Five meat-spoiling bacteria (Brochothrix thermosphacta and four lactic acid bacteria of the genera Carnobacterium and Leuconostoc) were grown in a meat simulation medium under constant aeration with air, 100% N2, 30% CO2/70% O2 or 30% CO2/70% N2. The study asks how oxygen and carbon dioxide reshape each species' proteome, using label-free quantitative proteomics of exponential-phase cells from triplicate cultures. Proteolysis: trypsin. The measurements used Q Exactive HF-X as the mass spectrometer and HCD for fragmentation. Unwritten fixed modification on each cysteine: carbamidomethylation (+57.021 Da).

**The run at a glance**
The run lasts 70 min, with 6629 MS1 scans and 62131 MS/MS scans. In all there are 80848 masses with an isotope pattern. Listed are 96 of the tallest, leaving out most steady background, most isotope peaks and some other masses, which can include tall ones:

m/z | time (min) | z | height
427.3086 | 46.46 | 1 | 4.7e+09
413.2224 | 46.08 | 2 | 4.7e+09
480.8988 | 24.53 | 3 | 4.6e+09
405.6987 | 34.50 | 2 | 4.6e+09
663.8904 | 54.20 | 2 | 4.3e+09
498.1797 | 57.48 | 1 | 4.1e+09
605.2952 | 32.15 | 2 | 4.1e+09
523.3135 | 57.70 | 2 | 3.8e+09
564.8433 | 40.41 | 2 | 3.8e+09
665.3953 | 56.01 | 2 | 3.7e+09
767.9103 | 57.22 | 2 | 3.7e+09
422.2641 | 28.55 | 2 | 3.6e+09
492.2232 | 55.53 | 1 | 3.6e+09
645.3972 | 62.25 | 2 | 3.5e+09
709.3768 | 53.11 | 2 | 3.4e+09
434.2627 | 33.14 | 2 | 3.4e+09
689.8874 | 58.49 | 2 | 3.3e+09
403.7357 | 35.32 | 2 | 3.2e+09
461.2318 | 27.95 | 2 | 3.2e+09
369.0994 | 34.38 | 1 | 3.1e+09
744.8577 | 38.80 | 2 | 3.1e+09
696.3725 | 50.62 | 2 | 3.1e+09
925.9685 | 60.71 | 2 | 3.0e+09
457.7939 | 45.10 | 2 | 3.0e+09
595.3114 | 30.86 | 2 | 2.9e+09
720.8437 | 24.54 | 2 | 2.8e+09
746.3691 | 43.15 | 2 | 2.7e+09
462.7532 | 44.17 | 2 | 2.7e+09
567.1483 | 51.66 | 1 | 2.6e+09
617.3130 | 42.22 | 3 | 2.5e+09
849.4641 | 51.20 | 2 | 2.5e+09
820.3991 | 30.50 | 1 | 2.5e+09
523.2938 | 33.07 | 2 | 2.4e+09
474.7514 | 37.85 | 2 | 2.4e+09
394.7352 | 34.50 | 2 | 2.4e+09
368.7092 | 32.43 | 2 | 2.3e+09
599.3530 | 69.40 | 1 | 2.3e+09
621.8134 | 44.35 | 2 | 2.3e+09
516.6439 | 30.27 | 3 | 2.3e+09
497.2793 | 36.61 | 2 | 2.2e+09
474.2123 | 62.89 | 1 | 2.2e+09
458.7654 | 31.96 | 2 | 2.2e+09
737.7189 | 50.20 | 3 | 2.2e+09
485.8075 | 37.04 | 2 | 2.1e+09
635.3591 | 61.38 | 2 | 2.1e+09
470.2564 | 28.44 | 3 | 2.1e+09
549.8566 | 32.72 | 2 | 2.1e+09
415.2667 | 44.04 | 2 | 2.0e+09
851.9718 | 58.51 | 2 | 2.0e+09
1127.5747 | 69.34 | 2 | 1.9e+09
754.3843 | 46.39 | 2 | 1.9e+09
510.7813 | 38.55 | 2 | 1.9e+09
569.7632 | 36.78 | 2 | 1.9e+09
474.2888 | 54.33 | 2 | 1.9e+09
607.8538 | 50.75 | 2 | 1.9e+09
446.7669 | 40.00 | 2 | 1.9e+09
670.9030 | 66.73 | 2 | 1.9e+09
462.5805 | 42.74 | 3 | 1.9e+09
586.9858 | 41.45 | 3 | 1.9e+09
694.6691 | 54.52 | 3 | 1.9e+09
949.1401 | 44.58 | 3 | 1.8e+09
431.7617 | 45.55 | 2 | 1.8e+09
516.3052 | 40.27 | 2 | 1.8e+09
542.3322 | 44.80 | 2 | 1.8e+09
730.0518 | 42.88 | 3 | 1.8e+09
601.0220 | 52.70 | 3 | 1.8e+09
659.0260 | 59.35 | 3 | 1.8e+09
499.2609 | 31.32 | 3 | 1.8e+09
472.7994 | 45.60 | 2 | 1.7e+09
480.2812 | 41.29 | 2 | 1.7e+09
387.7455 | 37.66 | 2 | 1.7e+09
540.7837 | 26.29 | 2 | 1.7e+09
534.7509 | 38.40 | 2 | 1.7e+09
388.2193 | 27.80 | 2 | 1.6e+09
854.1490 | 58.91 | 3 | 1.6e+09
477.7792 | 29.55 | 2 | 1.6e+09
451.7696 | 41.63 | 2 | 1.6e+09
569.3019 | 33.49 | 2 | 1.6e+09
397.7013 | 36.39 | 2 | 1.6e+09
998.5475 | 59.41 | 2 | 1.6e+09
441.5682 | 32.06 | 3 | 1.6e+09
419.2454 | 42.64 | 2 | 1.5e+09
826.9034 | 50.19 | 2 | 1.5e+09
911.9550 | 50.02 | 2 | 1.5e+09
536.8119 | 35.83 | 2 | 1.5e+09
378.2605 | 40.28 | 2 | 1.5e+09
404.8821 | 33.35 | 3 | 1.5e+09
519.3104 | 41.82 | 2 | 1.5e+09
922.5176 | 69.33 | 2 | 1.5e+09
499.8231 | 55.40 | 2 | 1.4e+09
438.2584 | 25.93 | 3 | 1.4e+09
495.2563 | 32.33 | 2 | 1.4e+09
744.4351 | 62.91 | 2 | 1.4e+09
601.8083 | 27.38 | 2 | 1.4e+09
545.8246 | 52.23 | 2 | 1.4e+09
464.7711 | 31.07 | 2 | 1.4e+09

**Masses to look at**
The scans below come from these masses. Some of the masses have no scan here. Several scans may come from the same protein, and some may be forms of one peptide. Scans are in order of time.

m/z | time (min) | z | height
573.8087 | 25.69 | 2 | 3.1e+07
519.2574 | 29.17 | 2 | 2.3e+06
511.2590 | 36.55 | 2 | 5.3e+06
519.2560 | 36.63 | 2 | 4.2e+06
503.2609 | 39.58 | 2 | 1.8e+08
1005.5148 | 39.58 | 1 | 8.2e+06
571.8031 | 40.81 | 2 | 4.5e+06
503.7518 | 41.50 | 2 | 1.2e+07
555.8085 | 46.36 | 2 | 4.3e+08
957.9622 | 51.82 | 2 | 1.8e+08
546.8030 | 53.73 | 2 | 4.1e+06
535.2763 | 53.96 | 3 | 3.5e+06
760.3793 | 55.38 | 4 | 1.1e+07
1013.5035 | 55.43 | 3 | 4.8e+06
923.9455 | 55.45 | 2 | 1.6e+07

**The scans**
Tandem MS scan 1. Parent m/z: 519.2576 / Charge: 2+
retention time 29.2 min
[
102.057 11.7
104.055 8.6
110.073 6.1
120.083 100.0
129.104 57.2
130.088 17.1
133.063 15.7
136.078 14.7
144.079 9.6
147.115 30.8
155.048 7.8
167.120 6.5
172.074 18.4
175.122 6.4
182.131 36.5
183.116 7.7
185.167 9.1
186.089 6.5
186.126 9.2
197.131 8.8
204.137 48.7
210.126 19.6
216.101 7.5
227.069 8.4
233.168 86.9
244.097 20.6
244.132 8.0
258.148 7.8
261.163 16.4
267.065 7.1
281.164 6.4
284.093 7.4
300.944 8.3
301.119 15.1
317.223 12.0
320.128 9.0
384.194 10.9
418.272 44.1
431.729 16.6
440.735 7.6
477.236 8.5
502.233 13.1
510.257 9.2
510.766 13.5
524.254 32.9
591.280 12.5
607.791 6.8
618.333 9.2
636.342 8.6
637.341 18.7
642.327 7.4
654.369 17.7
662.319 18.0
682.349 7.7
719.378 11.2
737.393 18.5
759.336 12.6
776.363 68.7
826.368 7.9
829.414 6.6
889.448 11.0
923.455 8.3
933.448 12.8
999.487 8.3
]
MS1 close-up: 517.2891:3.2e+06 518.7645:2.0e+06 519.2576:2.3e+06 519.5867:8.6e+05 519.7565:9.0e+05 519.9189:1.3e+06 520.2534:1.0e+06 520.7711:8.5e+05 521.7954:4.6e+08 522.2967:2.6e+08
Leading candidate: NGETW(+31.99)TIGK, probability 90%
Peak labels:
102.06 immonium E
129.10 y1-H2O
130.09 y1-NH3
144.08 a2
147.12 y1
155.05 b2-NH3
172.07 b2
186.13 y2-H2O
204.14 y2
284.09 b3-NH3
301.12 b3
317.22 y3
418.27 y4
618.33 y5-H2O
636.34 y5
719.38 y6-H2O
737.39 y6
923.46 y8

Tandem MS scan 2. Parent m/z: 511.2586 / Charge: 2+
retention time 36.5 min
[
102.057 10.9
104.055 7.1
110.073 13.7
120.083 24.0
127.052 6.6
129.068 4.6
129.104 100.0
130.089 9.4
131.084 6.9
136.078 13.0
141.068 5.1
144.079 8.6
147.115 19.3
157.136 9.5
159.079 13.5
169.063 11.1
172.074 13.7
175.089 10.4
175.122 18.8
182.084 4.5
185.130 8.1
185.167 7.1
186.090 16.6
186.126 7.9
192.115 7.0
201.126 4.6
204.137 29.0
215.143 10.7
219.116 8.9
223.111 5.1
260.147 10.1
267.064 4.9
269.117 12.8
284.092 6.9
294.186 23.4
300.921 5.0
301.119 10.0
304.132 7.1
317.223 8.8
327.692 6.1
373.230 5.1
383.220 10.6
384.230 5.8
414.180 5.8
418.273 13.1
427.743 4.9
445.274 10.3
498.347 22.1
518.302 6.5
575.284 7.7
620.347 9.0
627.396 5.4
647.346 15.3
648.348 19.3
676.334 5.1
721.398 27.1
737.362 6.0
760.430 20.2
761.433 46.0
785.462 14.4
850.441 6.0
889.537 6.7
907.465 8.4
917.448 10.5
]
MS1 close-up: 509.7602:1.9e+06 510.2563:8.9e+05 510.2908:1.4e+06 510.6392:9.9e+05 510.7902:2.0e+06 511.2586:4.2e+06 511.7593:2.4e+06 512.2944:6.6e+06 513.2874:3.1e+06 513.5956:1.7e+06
Compared with scan 1, the neutral mass is about 16.00 Da lighter. Shared peaks include scan 1's b2, b3, y1, y2, y3 and y4. Moved by the same mass: that scan's y5 to 620.35, y6 to 721.40, y8 to 907.47.
Leading candidate: NGETW(+15.99)TIGK, probability 90%
Peak labels:
102.06 immonium E
129.10 y1-H2O
130.09 y1-NH3
144.08 a2
147.12 y1
172.07 b2
186.13 y2-H2O
201.13 y4-NH3(2+)
204.14 y2
284.09 b3-NH3
301.12 b3
317.22 y3
418.27 y4
620.35 y5
721.40 y6
850.44 y7
907.47 y8

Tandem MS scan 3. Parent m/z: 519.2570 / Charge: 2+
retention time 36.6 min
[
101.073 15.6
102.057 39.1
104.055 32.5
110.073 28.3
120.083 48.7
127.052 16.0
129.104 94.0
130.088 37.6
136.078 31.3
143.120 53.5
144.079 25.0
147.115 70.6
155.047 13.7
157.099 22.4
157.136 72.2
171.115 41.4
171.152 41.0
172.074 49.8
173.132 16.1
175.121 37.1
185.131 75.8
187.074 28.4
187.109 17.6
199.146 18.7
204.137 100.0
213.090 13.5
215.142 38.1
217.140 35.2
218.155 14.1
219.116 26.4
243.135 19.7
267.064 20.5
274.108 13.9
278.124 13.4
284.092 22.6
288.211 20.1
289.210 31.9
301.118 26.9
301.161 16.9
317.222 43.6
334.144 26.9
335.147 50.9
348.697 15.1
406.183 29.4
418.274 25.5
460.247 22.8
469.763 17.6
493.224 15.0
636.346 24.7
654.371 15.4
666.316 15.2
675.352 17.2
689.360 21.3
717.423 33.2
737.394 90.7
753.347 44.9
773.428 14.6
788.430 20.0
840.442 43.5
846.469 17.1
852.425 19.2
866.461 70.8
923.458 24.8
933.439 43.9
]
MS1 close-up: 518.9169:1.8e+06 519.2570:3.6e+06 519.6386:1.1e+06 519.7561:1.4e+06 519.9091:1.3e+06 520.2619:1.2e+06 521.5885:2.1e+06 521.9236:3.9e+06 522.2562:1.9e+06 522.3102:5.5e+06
The same precursor as scan 1, but 7 min later. The peaks in common include that scan's b3, y1, y2, y3, y4, y5, y6 and y8.
Leading candidate: NGETW(+31.99)TIGK, probability 90%
Peak labels:
102.06 immonium E
129.10 y1-H2O
130.09 y1-NH3
144.08 a2
147.12 y1
155.05 b2-NH3
172.07 b2
187.11 y2-NH3
204.14 y2
284.09 b3-NH3
301.12 b3
317.22 y3
418.27 y4
636.35 y5
737.39 y6
923.46 y8

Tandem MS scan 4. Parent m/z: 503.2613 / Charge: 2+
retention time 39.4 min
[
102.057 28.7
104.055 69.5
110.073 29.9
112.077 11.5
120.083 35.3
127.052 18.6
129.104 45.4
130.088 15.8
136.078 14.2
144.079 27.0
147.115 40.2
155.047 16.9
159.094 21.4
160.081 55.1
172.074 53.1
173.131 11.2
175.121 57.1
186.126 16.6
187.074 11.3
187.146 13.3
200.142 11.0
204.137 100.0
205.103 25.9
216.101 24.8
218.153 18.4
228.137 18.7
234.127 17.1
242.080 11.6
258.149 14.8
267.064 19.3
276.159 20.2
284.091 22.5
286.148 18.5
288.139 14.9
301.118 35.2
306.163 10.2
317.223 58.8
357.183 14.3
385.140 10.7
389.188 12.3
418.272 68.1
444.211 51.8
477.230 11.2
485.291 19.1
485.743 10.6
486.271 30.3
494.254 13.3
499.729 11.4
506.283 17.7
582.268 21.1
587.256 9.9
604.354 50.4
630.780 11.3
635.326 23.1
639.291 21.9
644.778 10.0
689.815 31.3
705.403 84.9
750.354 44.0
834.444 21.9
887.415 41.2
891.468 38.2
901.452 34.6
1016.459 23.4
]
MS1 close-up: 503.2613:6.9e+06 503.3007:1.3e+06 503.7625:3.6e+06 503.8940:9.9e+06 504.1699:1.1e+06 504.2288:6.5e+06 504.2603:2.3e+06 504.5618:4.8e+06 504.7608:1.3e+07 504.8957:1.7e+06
Compared with scan 2, the neutral mass is about 15.99 Da lighter. Shared peaks include scan 2's b2, b3, y1, y2, y3 and y4. Moved by the same mass: scan 2's y5 to 604.35, y6 to 705.40, y7 to 834.44, y8 to 891.47.
Leading candidate: NGETWTIGK, probability 99%
Peak labels:
102.06 immonium E
129.10 y1-H2O
130.09 y1-NH3
144.08 a2
147.12 y1
155.05 b2-NH3
159.09 immonium W
172.07 b2
186.13 y2-H2O
204.14 y2
284.09 b3-NH3
301.12 b3
317.22 y3
385.14 b4-NH3
389.19 int. TWT
418.27 y4
494.25 p-H2O(2+)
604.35 y5
705.40 y6
834.44 y7
891.47 y8
Probably mixed in: MTNFEHDESIMR (3+), giving y1 175.12, y2 306.16, y4 506.28, y5 635.33, y6 750.35, y7 887.42, y8 1016.46

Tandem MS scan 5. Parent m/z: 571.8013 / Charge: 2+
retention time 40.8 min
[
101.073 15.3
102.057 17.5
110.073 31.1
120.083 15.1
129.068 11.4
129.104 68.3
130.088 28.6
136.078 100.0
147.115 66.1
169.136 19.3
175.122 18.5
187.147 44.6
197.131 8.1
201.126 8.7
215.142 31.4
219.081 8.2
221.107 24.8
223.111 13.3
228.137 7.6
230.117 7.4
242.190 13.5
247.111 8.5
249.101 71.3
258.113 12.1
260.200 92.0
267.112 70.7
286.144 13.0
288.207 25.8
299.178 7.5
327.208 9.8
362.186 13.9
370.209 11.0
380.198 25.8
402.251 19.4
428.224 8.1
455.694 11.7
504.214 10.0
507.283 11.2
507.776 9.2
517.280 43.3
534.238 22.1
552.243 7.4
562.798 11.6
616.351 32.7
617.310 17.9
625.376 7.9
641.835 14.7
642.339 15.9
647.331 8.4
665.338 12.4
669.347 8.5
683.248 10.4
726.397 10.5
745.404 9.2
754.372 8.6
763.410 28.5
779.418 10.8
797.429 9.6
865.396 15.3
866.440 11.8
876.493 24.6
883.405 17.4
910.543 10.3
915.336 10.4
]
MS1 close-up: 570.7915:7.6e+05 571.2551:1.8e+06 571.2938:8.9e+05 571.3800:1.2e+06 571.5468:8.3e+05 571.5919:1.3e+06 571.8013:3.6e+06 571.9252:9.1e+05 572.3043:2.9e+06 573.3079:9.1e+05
Leading candidate: EHIGDLW(+31.99)IK, probability 90%
Peak labels:
102.06 a1
110.07 immonium H
129.10 y1-H2O
130.09 y1-NH3
147.12 y1
242.19 y2-H2O
249.10 b2-H2O
260.20 y2
267.11 b2
286.14 int. IGD
362.19 b3-H2O
380.20 b3
504.21 int. GDLW(+31.99)
507.28 y8(2+)
534.24 b5-H2O
552.24 b5
562.80 p-H2O(2+)
665.34 b6
745.40 y6-H2O
763.41 y6
865.40 b7-H2O
876.49 y7
883.41 b7

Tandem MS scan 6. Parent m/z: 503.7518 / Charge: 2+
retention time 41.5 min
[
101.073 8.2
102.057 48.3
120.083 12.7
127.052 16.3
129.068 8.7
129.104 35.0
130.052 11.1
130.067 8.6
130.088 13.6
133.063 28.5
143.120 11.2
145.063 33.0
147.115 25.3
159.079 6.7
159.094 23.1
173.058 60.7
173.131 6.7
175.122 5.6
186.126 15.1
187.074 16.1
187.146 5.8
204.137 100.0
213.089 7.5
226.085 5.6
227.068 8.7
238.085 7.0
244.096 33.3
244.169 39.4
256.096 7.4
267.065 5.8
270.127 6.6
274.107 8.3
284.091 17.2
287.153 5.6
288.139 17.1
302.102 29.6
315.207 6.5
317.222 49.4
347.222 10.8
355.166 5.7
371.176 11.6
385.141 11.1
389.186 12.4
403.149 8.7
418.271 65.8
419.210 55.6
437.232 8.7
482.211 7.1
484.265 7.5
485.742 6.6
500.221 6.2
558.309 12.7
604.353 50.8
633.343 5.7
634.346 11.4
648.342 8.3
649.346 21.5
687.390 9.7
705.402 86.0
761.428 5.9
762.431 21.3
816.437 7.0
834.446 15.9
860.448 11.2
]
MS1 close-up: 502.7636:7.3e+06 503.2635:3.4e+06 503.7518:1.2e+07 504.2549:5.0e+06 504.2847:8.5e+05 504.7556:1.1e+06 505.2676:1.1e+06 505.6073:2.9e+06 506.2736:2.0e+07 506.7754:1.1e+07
Against scan 4, the neutral mass is about 0.98 Da heavier. Recurring here: that scan's y1, y2, y3, y4, y5, y6 and y7. Moved by the same mass: scan 4's b2 to 173.06, b3 to 302.10.
Leading candidate: N(+0.98)GETWTIGK, probability 98%
Peak labels:
102.06 immonium E
129.10 y1-H2O
130.09 y1-NH3
145.06 a2
147.12 y1
159.08 int. GE-CO
159.09 immonium W
173.06 b2
186.13 y2-H2O
187.07 int. GE
204.14 y2
270.13 int. TW-H2O
274.11 a3
284.09 b3-H2O
288.14 int. TW
302.10 b3
317.22 y3
371.18 int. TWT-H2O
385.14 b4-H2O
389.19 int. TWT
403.15 b4
418.27 y4
437.23 y8-H2O(2+)
604.35 y5
687.39 y6-H2O
705.40 y6
816.44 y7-H2O
834.45 y7

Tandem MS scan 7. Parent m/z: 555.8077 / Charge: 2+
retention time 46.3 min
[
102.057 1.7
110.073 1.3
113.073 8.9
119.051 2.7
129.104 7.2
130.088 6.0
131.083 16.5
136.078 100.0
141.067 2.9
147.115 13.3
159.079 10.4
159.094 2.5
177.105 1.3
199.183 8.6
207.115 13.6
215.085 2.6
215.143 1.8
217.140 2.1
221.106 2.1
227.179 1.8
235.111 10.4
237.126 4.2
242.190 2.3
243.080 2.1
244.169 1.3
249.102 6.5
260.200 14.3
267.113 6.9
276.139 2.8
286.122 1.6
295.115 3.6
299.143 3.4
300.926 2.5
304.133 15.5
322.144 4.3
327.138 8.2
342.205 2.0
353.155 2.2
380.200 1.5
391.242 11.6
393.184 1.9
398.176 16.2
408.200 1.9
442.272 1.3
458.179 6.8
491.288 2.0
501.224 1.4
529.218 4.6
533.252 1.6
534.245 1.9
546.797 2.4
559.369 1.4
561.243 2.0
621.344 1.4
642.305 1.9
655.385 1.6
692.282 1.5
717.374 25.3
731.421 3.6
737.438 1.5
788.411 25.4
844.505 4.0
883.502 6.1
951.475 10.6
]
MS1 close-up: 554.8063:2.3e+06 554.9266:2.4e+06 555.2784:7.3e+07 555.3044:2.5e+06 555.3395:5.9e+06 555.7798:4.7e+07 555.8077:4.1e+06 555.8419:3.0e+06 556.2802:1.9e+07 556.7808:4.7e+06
Relative to scan 5, the neutral mass is about 31.99 Da lighter. The peaks in common include scan 5's b2, b3, y1 and y2. Moved by the same mass, divided by the ion's charge: scan 5's y6 to 731.42, y7 to 844.51, y8(2+) to 491.29.
Leading candidate: EHIGDLWIK, probability 99%
Peak labels:
102.06 a1
110.07 immonium H
129.10 y1-H2O
130.09 y1-NH3
147.12 y1
159.09 immonium W
242.19 y2-H2O
249.10 b2-H2O
260.20 y2
267.11 b2
380.20 b3
491.29 y8(2+)
559.37 y4
731.42 y6
844.51 y7
Probably mixed in: GTYAYYMLK (2+), giving b2 159.08, b3 322.14, y3 391.24, b4 393.18, y5 717.37, y6 788.41, y7 951.48

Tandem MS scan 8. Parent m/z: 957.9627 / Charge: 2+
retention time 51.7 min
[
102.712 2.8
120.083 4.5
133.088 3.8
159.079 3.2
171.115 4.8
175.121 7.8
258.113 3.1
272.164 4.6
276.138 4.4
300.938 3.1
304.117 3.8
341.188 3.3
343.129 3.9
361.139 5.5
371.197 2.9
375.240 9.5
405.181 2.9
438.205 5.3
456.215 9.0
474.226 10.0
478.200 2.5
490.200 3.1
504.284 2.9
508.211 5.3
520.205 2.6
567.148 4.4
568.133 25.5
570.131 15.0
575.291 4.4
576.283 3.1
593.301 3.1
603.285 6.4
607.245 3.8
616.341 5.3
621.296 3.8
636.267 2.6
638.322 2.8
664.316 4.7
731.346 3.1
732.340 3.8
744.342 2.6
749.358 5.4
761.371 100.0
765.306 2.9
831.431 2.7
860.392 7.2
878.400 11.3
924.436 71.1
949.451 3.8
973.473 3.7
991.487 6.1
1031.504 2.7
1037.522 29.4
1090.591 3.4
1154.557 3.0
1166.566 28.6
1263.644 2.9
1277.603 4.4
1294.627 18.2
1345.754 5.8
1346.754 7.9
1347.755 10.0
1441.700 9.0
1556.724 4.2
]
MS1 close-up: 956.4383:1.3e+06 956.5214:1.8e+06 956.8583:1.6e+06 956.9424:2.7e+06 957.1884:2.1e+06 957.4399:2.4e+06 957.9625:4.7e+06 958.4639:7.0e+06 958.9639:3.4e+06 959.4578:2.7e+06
Leading candidate: IGTSDFQEIYPCESLR, probability 99%
Peak labels:
120.08 immonium F
159.08 int. GT
171.12 b2
175.12 y1
258.11 int. QE
272.16 b3
276.14 int. FQ
304.12 int. TSD
341.19 b4-H2O
361.14 int. GTSD
371.20 int. QEI
375.24 y3
405.18 int. FQE
456.22 b5-H2O
474.23 b5
478.20 int. SDFQ
490.20 int. CESL
504.28 y4
593.30 a6
603.29 b6-H2O
621.30 b6
664.32 y5
731.35 b7-H2O
744.34 y6-NH3
749.36 b7
761.37 y6
860.39 b8-H2O
878.40 b8
924.44 y7
949.45 p-NH3(2+)
973.47 b9-H2O
991.49 b9
1037.52 y8
1154.56 b10
1166.57 y9
1277.60 y10-NH3
1294.63 y10
1441.70 y11
1556.72 y12

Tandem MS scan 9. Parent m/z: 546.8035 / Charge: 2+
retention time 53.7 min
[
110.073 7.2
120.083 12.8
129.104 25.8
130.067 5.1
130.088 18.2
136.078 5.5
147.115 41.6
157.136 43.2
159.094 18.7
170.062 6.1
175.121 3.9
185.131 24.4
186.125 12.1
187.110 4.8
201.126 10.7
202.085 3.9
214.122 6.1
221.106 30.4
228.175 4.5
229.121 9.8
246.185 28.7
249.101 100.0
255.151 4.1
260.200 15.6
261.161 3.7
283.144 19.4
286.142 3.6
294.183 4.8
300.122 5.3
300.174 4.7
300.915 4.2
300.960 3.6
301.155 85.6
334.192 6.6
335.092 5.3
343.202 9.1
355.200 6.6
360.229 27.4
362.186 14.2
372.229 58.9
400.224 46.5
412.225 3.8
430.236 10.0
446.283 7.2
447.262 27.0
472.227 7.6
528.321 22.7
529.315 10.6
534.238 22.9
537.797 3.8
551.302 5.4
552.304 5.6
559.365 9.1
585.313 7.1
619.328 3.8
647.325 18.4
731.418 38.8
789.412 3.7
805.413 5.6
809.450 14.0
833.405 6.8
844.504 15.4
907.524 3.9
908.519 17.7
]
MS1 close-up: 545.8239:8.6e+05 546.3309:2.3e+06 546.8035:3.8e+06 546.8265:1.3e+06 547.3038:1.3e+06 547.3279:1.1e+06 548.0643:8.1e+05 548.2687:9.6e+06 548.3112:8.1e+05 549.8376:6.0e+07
Leading candidate: (-17.03)-QHIGDLWIK, probability 99%
Peak labels:
110.07 immonium H
129.10 y1-H2O
130.09 y1-NH3
147.12 y1
159.09 immonium W
221.11 a2
249.10 b2
260.20 y2
286.14 int. IGD
334.19 a3
362.19 b3
446.28 y3
472.23 int. GDLW
534.24 b5
537.80 p-H2O(2+)
559.37 y4
619.33 a6
647.33 b6
731.42 y6
805.41 a7
833.41 b7
844.50 y7

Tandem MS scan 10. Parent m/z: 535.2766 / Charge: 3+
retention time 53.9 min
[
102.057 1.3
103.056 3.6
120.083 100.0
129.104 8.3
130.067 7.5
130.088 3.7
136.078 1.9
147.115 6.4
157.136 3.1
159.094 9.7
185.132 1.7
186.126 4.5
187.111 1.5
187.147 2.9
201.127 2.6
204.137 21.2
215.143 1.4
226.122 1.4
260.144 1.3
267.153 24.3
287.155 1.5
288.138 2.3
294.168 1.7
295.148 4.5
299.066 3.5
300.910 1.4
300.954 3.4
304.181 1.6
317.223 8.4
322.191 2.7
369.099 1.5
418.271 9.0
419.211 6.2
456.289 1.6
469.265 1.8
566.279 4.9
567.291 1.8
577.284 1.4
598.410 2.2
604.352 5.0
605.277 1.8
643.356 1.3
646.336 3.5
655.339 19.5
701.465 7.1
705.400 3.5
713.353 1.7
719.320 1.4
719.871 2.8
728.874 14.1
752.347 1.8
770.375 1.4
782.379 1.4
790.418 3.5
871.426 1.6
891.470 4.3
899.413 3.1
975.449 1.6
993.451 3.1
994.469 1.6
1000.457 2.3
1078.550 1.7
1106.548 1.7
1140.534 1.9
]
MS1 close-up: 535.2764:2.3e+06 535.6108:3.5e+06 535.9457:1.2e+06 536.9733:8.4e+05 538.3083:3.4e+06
Relative to scan 6, the neutral mass is about 597.32 Da heavier. The peaks in common include that scan's y1, y2, y3, y4, y5 and y6. Moved by the same mass: scan 6's b2 to 770.38 (b6 here), b3 to 899.41 (b7 here), b4 to 1000.46 (b8 here).
Leading candidate: FFFRN(+0.98)GETWTIGK, probability 98%
Peak labels:
102.06 immonium E
120.08 immonium F
129.10 y1-H2O
130.09 y1-NH3
147.12 y1
159.09 immonium W
186.13 y2-H2O
187.11 y2-NH3
187.15 int. TI-CO
201.13 y4-NH3(2+)
204.14 y2
215.14 int. TI
260.14 int. TW-CO
267.15 a2
288.14 int. TW
294.17 y5-NH3(2+)
295.15 b2
304.18 int. FR
317.22 y3
418.27 y4
419.21 int. FRN(+0.98)
566.28 int. FFRN(+0.98)
604.35 y5
646.34 y11-H2O(2+)
655.34 y11(2+)
705.40 y6
713.35 b5
719.87 y12-H2O(2+)
728.87 y12(2+)
770.38 b6
871.43 a7
891.47 y8
899.41 b7
1000.46 b8

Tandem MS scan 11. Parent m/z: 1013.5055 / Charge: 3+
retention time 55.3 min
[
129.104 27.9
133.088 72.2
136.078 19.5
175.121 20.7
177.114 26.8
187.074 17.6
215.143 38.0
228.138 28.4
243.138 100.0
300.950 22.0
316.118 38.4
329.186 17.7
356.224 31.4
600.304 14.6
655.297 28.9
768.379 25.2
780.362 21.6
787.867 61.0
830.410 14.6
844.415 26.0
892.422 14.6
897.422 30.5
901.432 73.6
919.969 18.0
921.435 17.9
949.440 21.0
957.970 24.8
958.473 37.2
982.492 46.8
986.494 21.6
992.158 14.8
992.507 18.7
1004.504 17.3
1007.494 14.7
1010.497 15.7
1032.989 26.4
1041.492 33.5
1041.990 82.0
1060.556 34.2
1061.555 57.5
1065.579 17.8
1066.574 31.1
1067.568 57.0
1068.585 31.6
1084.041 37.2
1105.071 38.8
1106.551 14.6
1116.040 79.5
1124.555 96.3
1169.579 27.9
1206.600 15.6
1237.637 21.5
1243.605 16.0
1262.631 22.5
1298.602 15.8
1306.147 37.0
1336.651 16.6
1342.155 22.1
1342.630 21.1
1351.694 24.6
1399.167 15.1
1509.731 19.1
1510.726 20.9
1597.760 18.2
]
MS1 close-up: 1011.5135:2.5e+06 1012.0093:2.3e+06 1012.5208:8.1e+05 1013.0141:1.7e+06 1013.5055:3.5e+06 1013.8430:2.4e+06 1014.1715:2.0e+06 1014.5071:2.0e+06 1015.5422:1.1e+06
Leading candidate: IEIAQEADHVHTDDINLGGLELGM(+15.99)FER, probability 99%
Peak labels:
175.12 y1
215.14 a2
228.14 int. LGG
243.14 b2
316.12 int. EAD
356.22 b3
655.30 y5
768.38 y6
787.87 b14(2+)
844.42 b15(2+)
892.42 b16-H2O(2+)
897.42 y7
901.43 b16(2+)
957.97 b17(2+)
958.47 y17-NH3(2+)
986.49 b18(2+)
992.51 y8-H2O
1007.49 b9
1010.50 y8
1060.56 y10-CH4SO
1106.55 b10
1124.56 y10
1169.58 y21-NH3(2+)
1237.64 y11
1243.61 b11
1342.16 y24(2+)
1351.69 y12

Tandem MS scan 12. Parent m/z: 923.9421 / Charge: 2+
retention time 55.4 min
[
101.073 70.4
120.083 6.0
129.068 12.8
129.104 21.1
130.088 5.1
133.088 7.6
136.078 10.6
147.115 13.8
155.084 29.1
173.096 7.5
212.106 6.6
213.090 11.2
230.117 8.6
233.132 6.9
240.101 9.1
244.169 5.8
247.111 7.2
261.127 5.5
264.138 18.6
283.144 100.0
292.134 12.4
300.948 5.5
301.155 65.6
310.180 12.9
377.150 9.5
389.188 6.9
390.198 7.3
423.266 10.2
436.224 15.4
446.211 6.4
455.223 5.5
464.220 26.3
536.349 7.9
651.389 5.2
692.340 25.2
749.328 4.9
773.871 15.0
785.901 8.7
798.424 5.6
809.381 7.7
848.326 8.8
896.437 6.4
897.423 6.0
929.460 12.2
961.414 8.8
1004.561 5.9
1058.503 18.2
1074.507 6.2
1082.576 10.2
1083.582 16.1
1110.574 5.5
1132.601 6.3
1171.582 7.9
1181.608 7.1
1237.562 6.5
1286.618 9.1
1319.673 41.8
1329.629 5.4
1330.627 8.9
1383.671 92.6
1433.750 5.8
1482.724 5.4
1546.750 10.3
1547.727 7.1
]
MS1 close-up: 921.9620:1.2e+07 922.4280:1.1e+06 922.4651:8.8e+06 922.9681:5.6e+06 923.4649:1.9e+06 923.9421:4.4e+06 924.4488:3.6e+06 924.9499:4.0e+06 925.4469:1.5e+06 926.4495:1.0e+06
Leading candidate: ATQYPDIEMM(+15.99)DILYK, probability 80% / ATQYPDIEM(+15.99)MDILYK, probability 10%
The fragments leave the site open.
Peak labels, assuming the first:
101.07 immonium Q
129.10 y1-H2O
130.09 y1-NH3
136.08 immonium Y
147.12 y1
155.08 b2-H2O
173.10 b2
212.11 int. TQ-H2O
213.09 int. PD
230.12 int. TQ
233.13 int. YP-CO
261.13 int. YP
264.14 int. QY-CO
283.14 b3-H2O
292.13 int. QY
301.16 b3
310.18 y2
389.19 int. QYP
423.27 y3
436.22 a4
446.21 b4-H2O
464.22 b4
536.35 y4
692.34 y11(2+)
773.87 y12(2+)
798.42 y6
929.46 y7
1058.50 y8
1171.58 y9
1286.62 y10
1319.67 y11-CH4SO
1383.67 y11
1546.75 y12

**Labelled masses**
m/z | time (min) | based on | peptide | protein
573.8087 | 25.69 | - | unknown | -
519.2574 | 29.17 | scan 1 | NGETW(+31.99)TIGK | YopX protein domain-containing protein (A0AAW9KEC1)
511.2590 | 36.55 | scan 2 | NGETW(+15.99)TIGK | YopX protein domain-containing protein (A0AAW9KEC1)
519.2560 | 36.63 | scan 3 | NGETW(+31.99)TIGK | YopX protein domain-containing protein (A0AAW9KEC1)
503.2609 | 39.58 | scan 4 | NGETWTIGK | YopX protein domain-containing protein (A0AAW9KEC1)
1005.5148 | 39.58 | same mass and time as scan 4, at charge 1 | NGETWTIGK | YopX protein domain-containing protein (A0AAW9KEC1)
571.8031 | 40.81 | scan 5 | EHIGDLW(+31.99)IK | YopX protein domain-containing protein (A0AAW9KEC1)
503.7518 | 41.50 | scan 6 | N(+0.98)GETWTIGK | YopX protein domain-containing protein (A0AAW9KEC1)
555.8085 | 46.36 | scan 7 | EHIGDLWIK | YopX protein domain-containing protein (A0AAW9KEC1)
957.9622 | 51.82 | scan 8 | IGTSDFQEIYPCESLR | YopX protein domain-containing protein (A0AAW9KEC1)
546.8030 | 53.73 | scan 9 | (-17.03)-QHIGDLWIK | a variant or close relative of YopX protein domain-containing protein (A0AAW9KEC1)
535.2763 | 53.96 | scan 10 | FFFRN(+0.98)GETWTIGK | YopX protein domain-containing protein (A0AAW9KEC1)
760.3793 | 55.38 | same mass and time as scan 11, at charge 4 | IEIAQEADHVHTDDINLGGLELGM(+15.99)FER | YopX protein domain-containing protein (A0AAW9KEC1)
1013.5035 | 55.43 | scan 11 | IEIAQEADHVHTDDINLGGLELGM(+15.99)FER | YopX protein domain-containing protein (A0AAW9KEC1)
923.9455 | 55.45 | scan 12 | ATQYPDIEMM(+15.99)DILYK (site uncertain) | YopX protein domain-containing protein (A0AAW9KEC1)

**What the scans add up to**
- Scans 1, 2, 3, 4, 5, 6, 7, 8, 9, 10, 11 and 12: 7 peptides of YopX protein domain-containing protein (RAK27_17645, A0AAW9KEC1) or of its close relatives.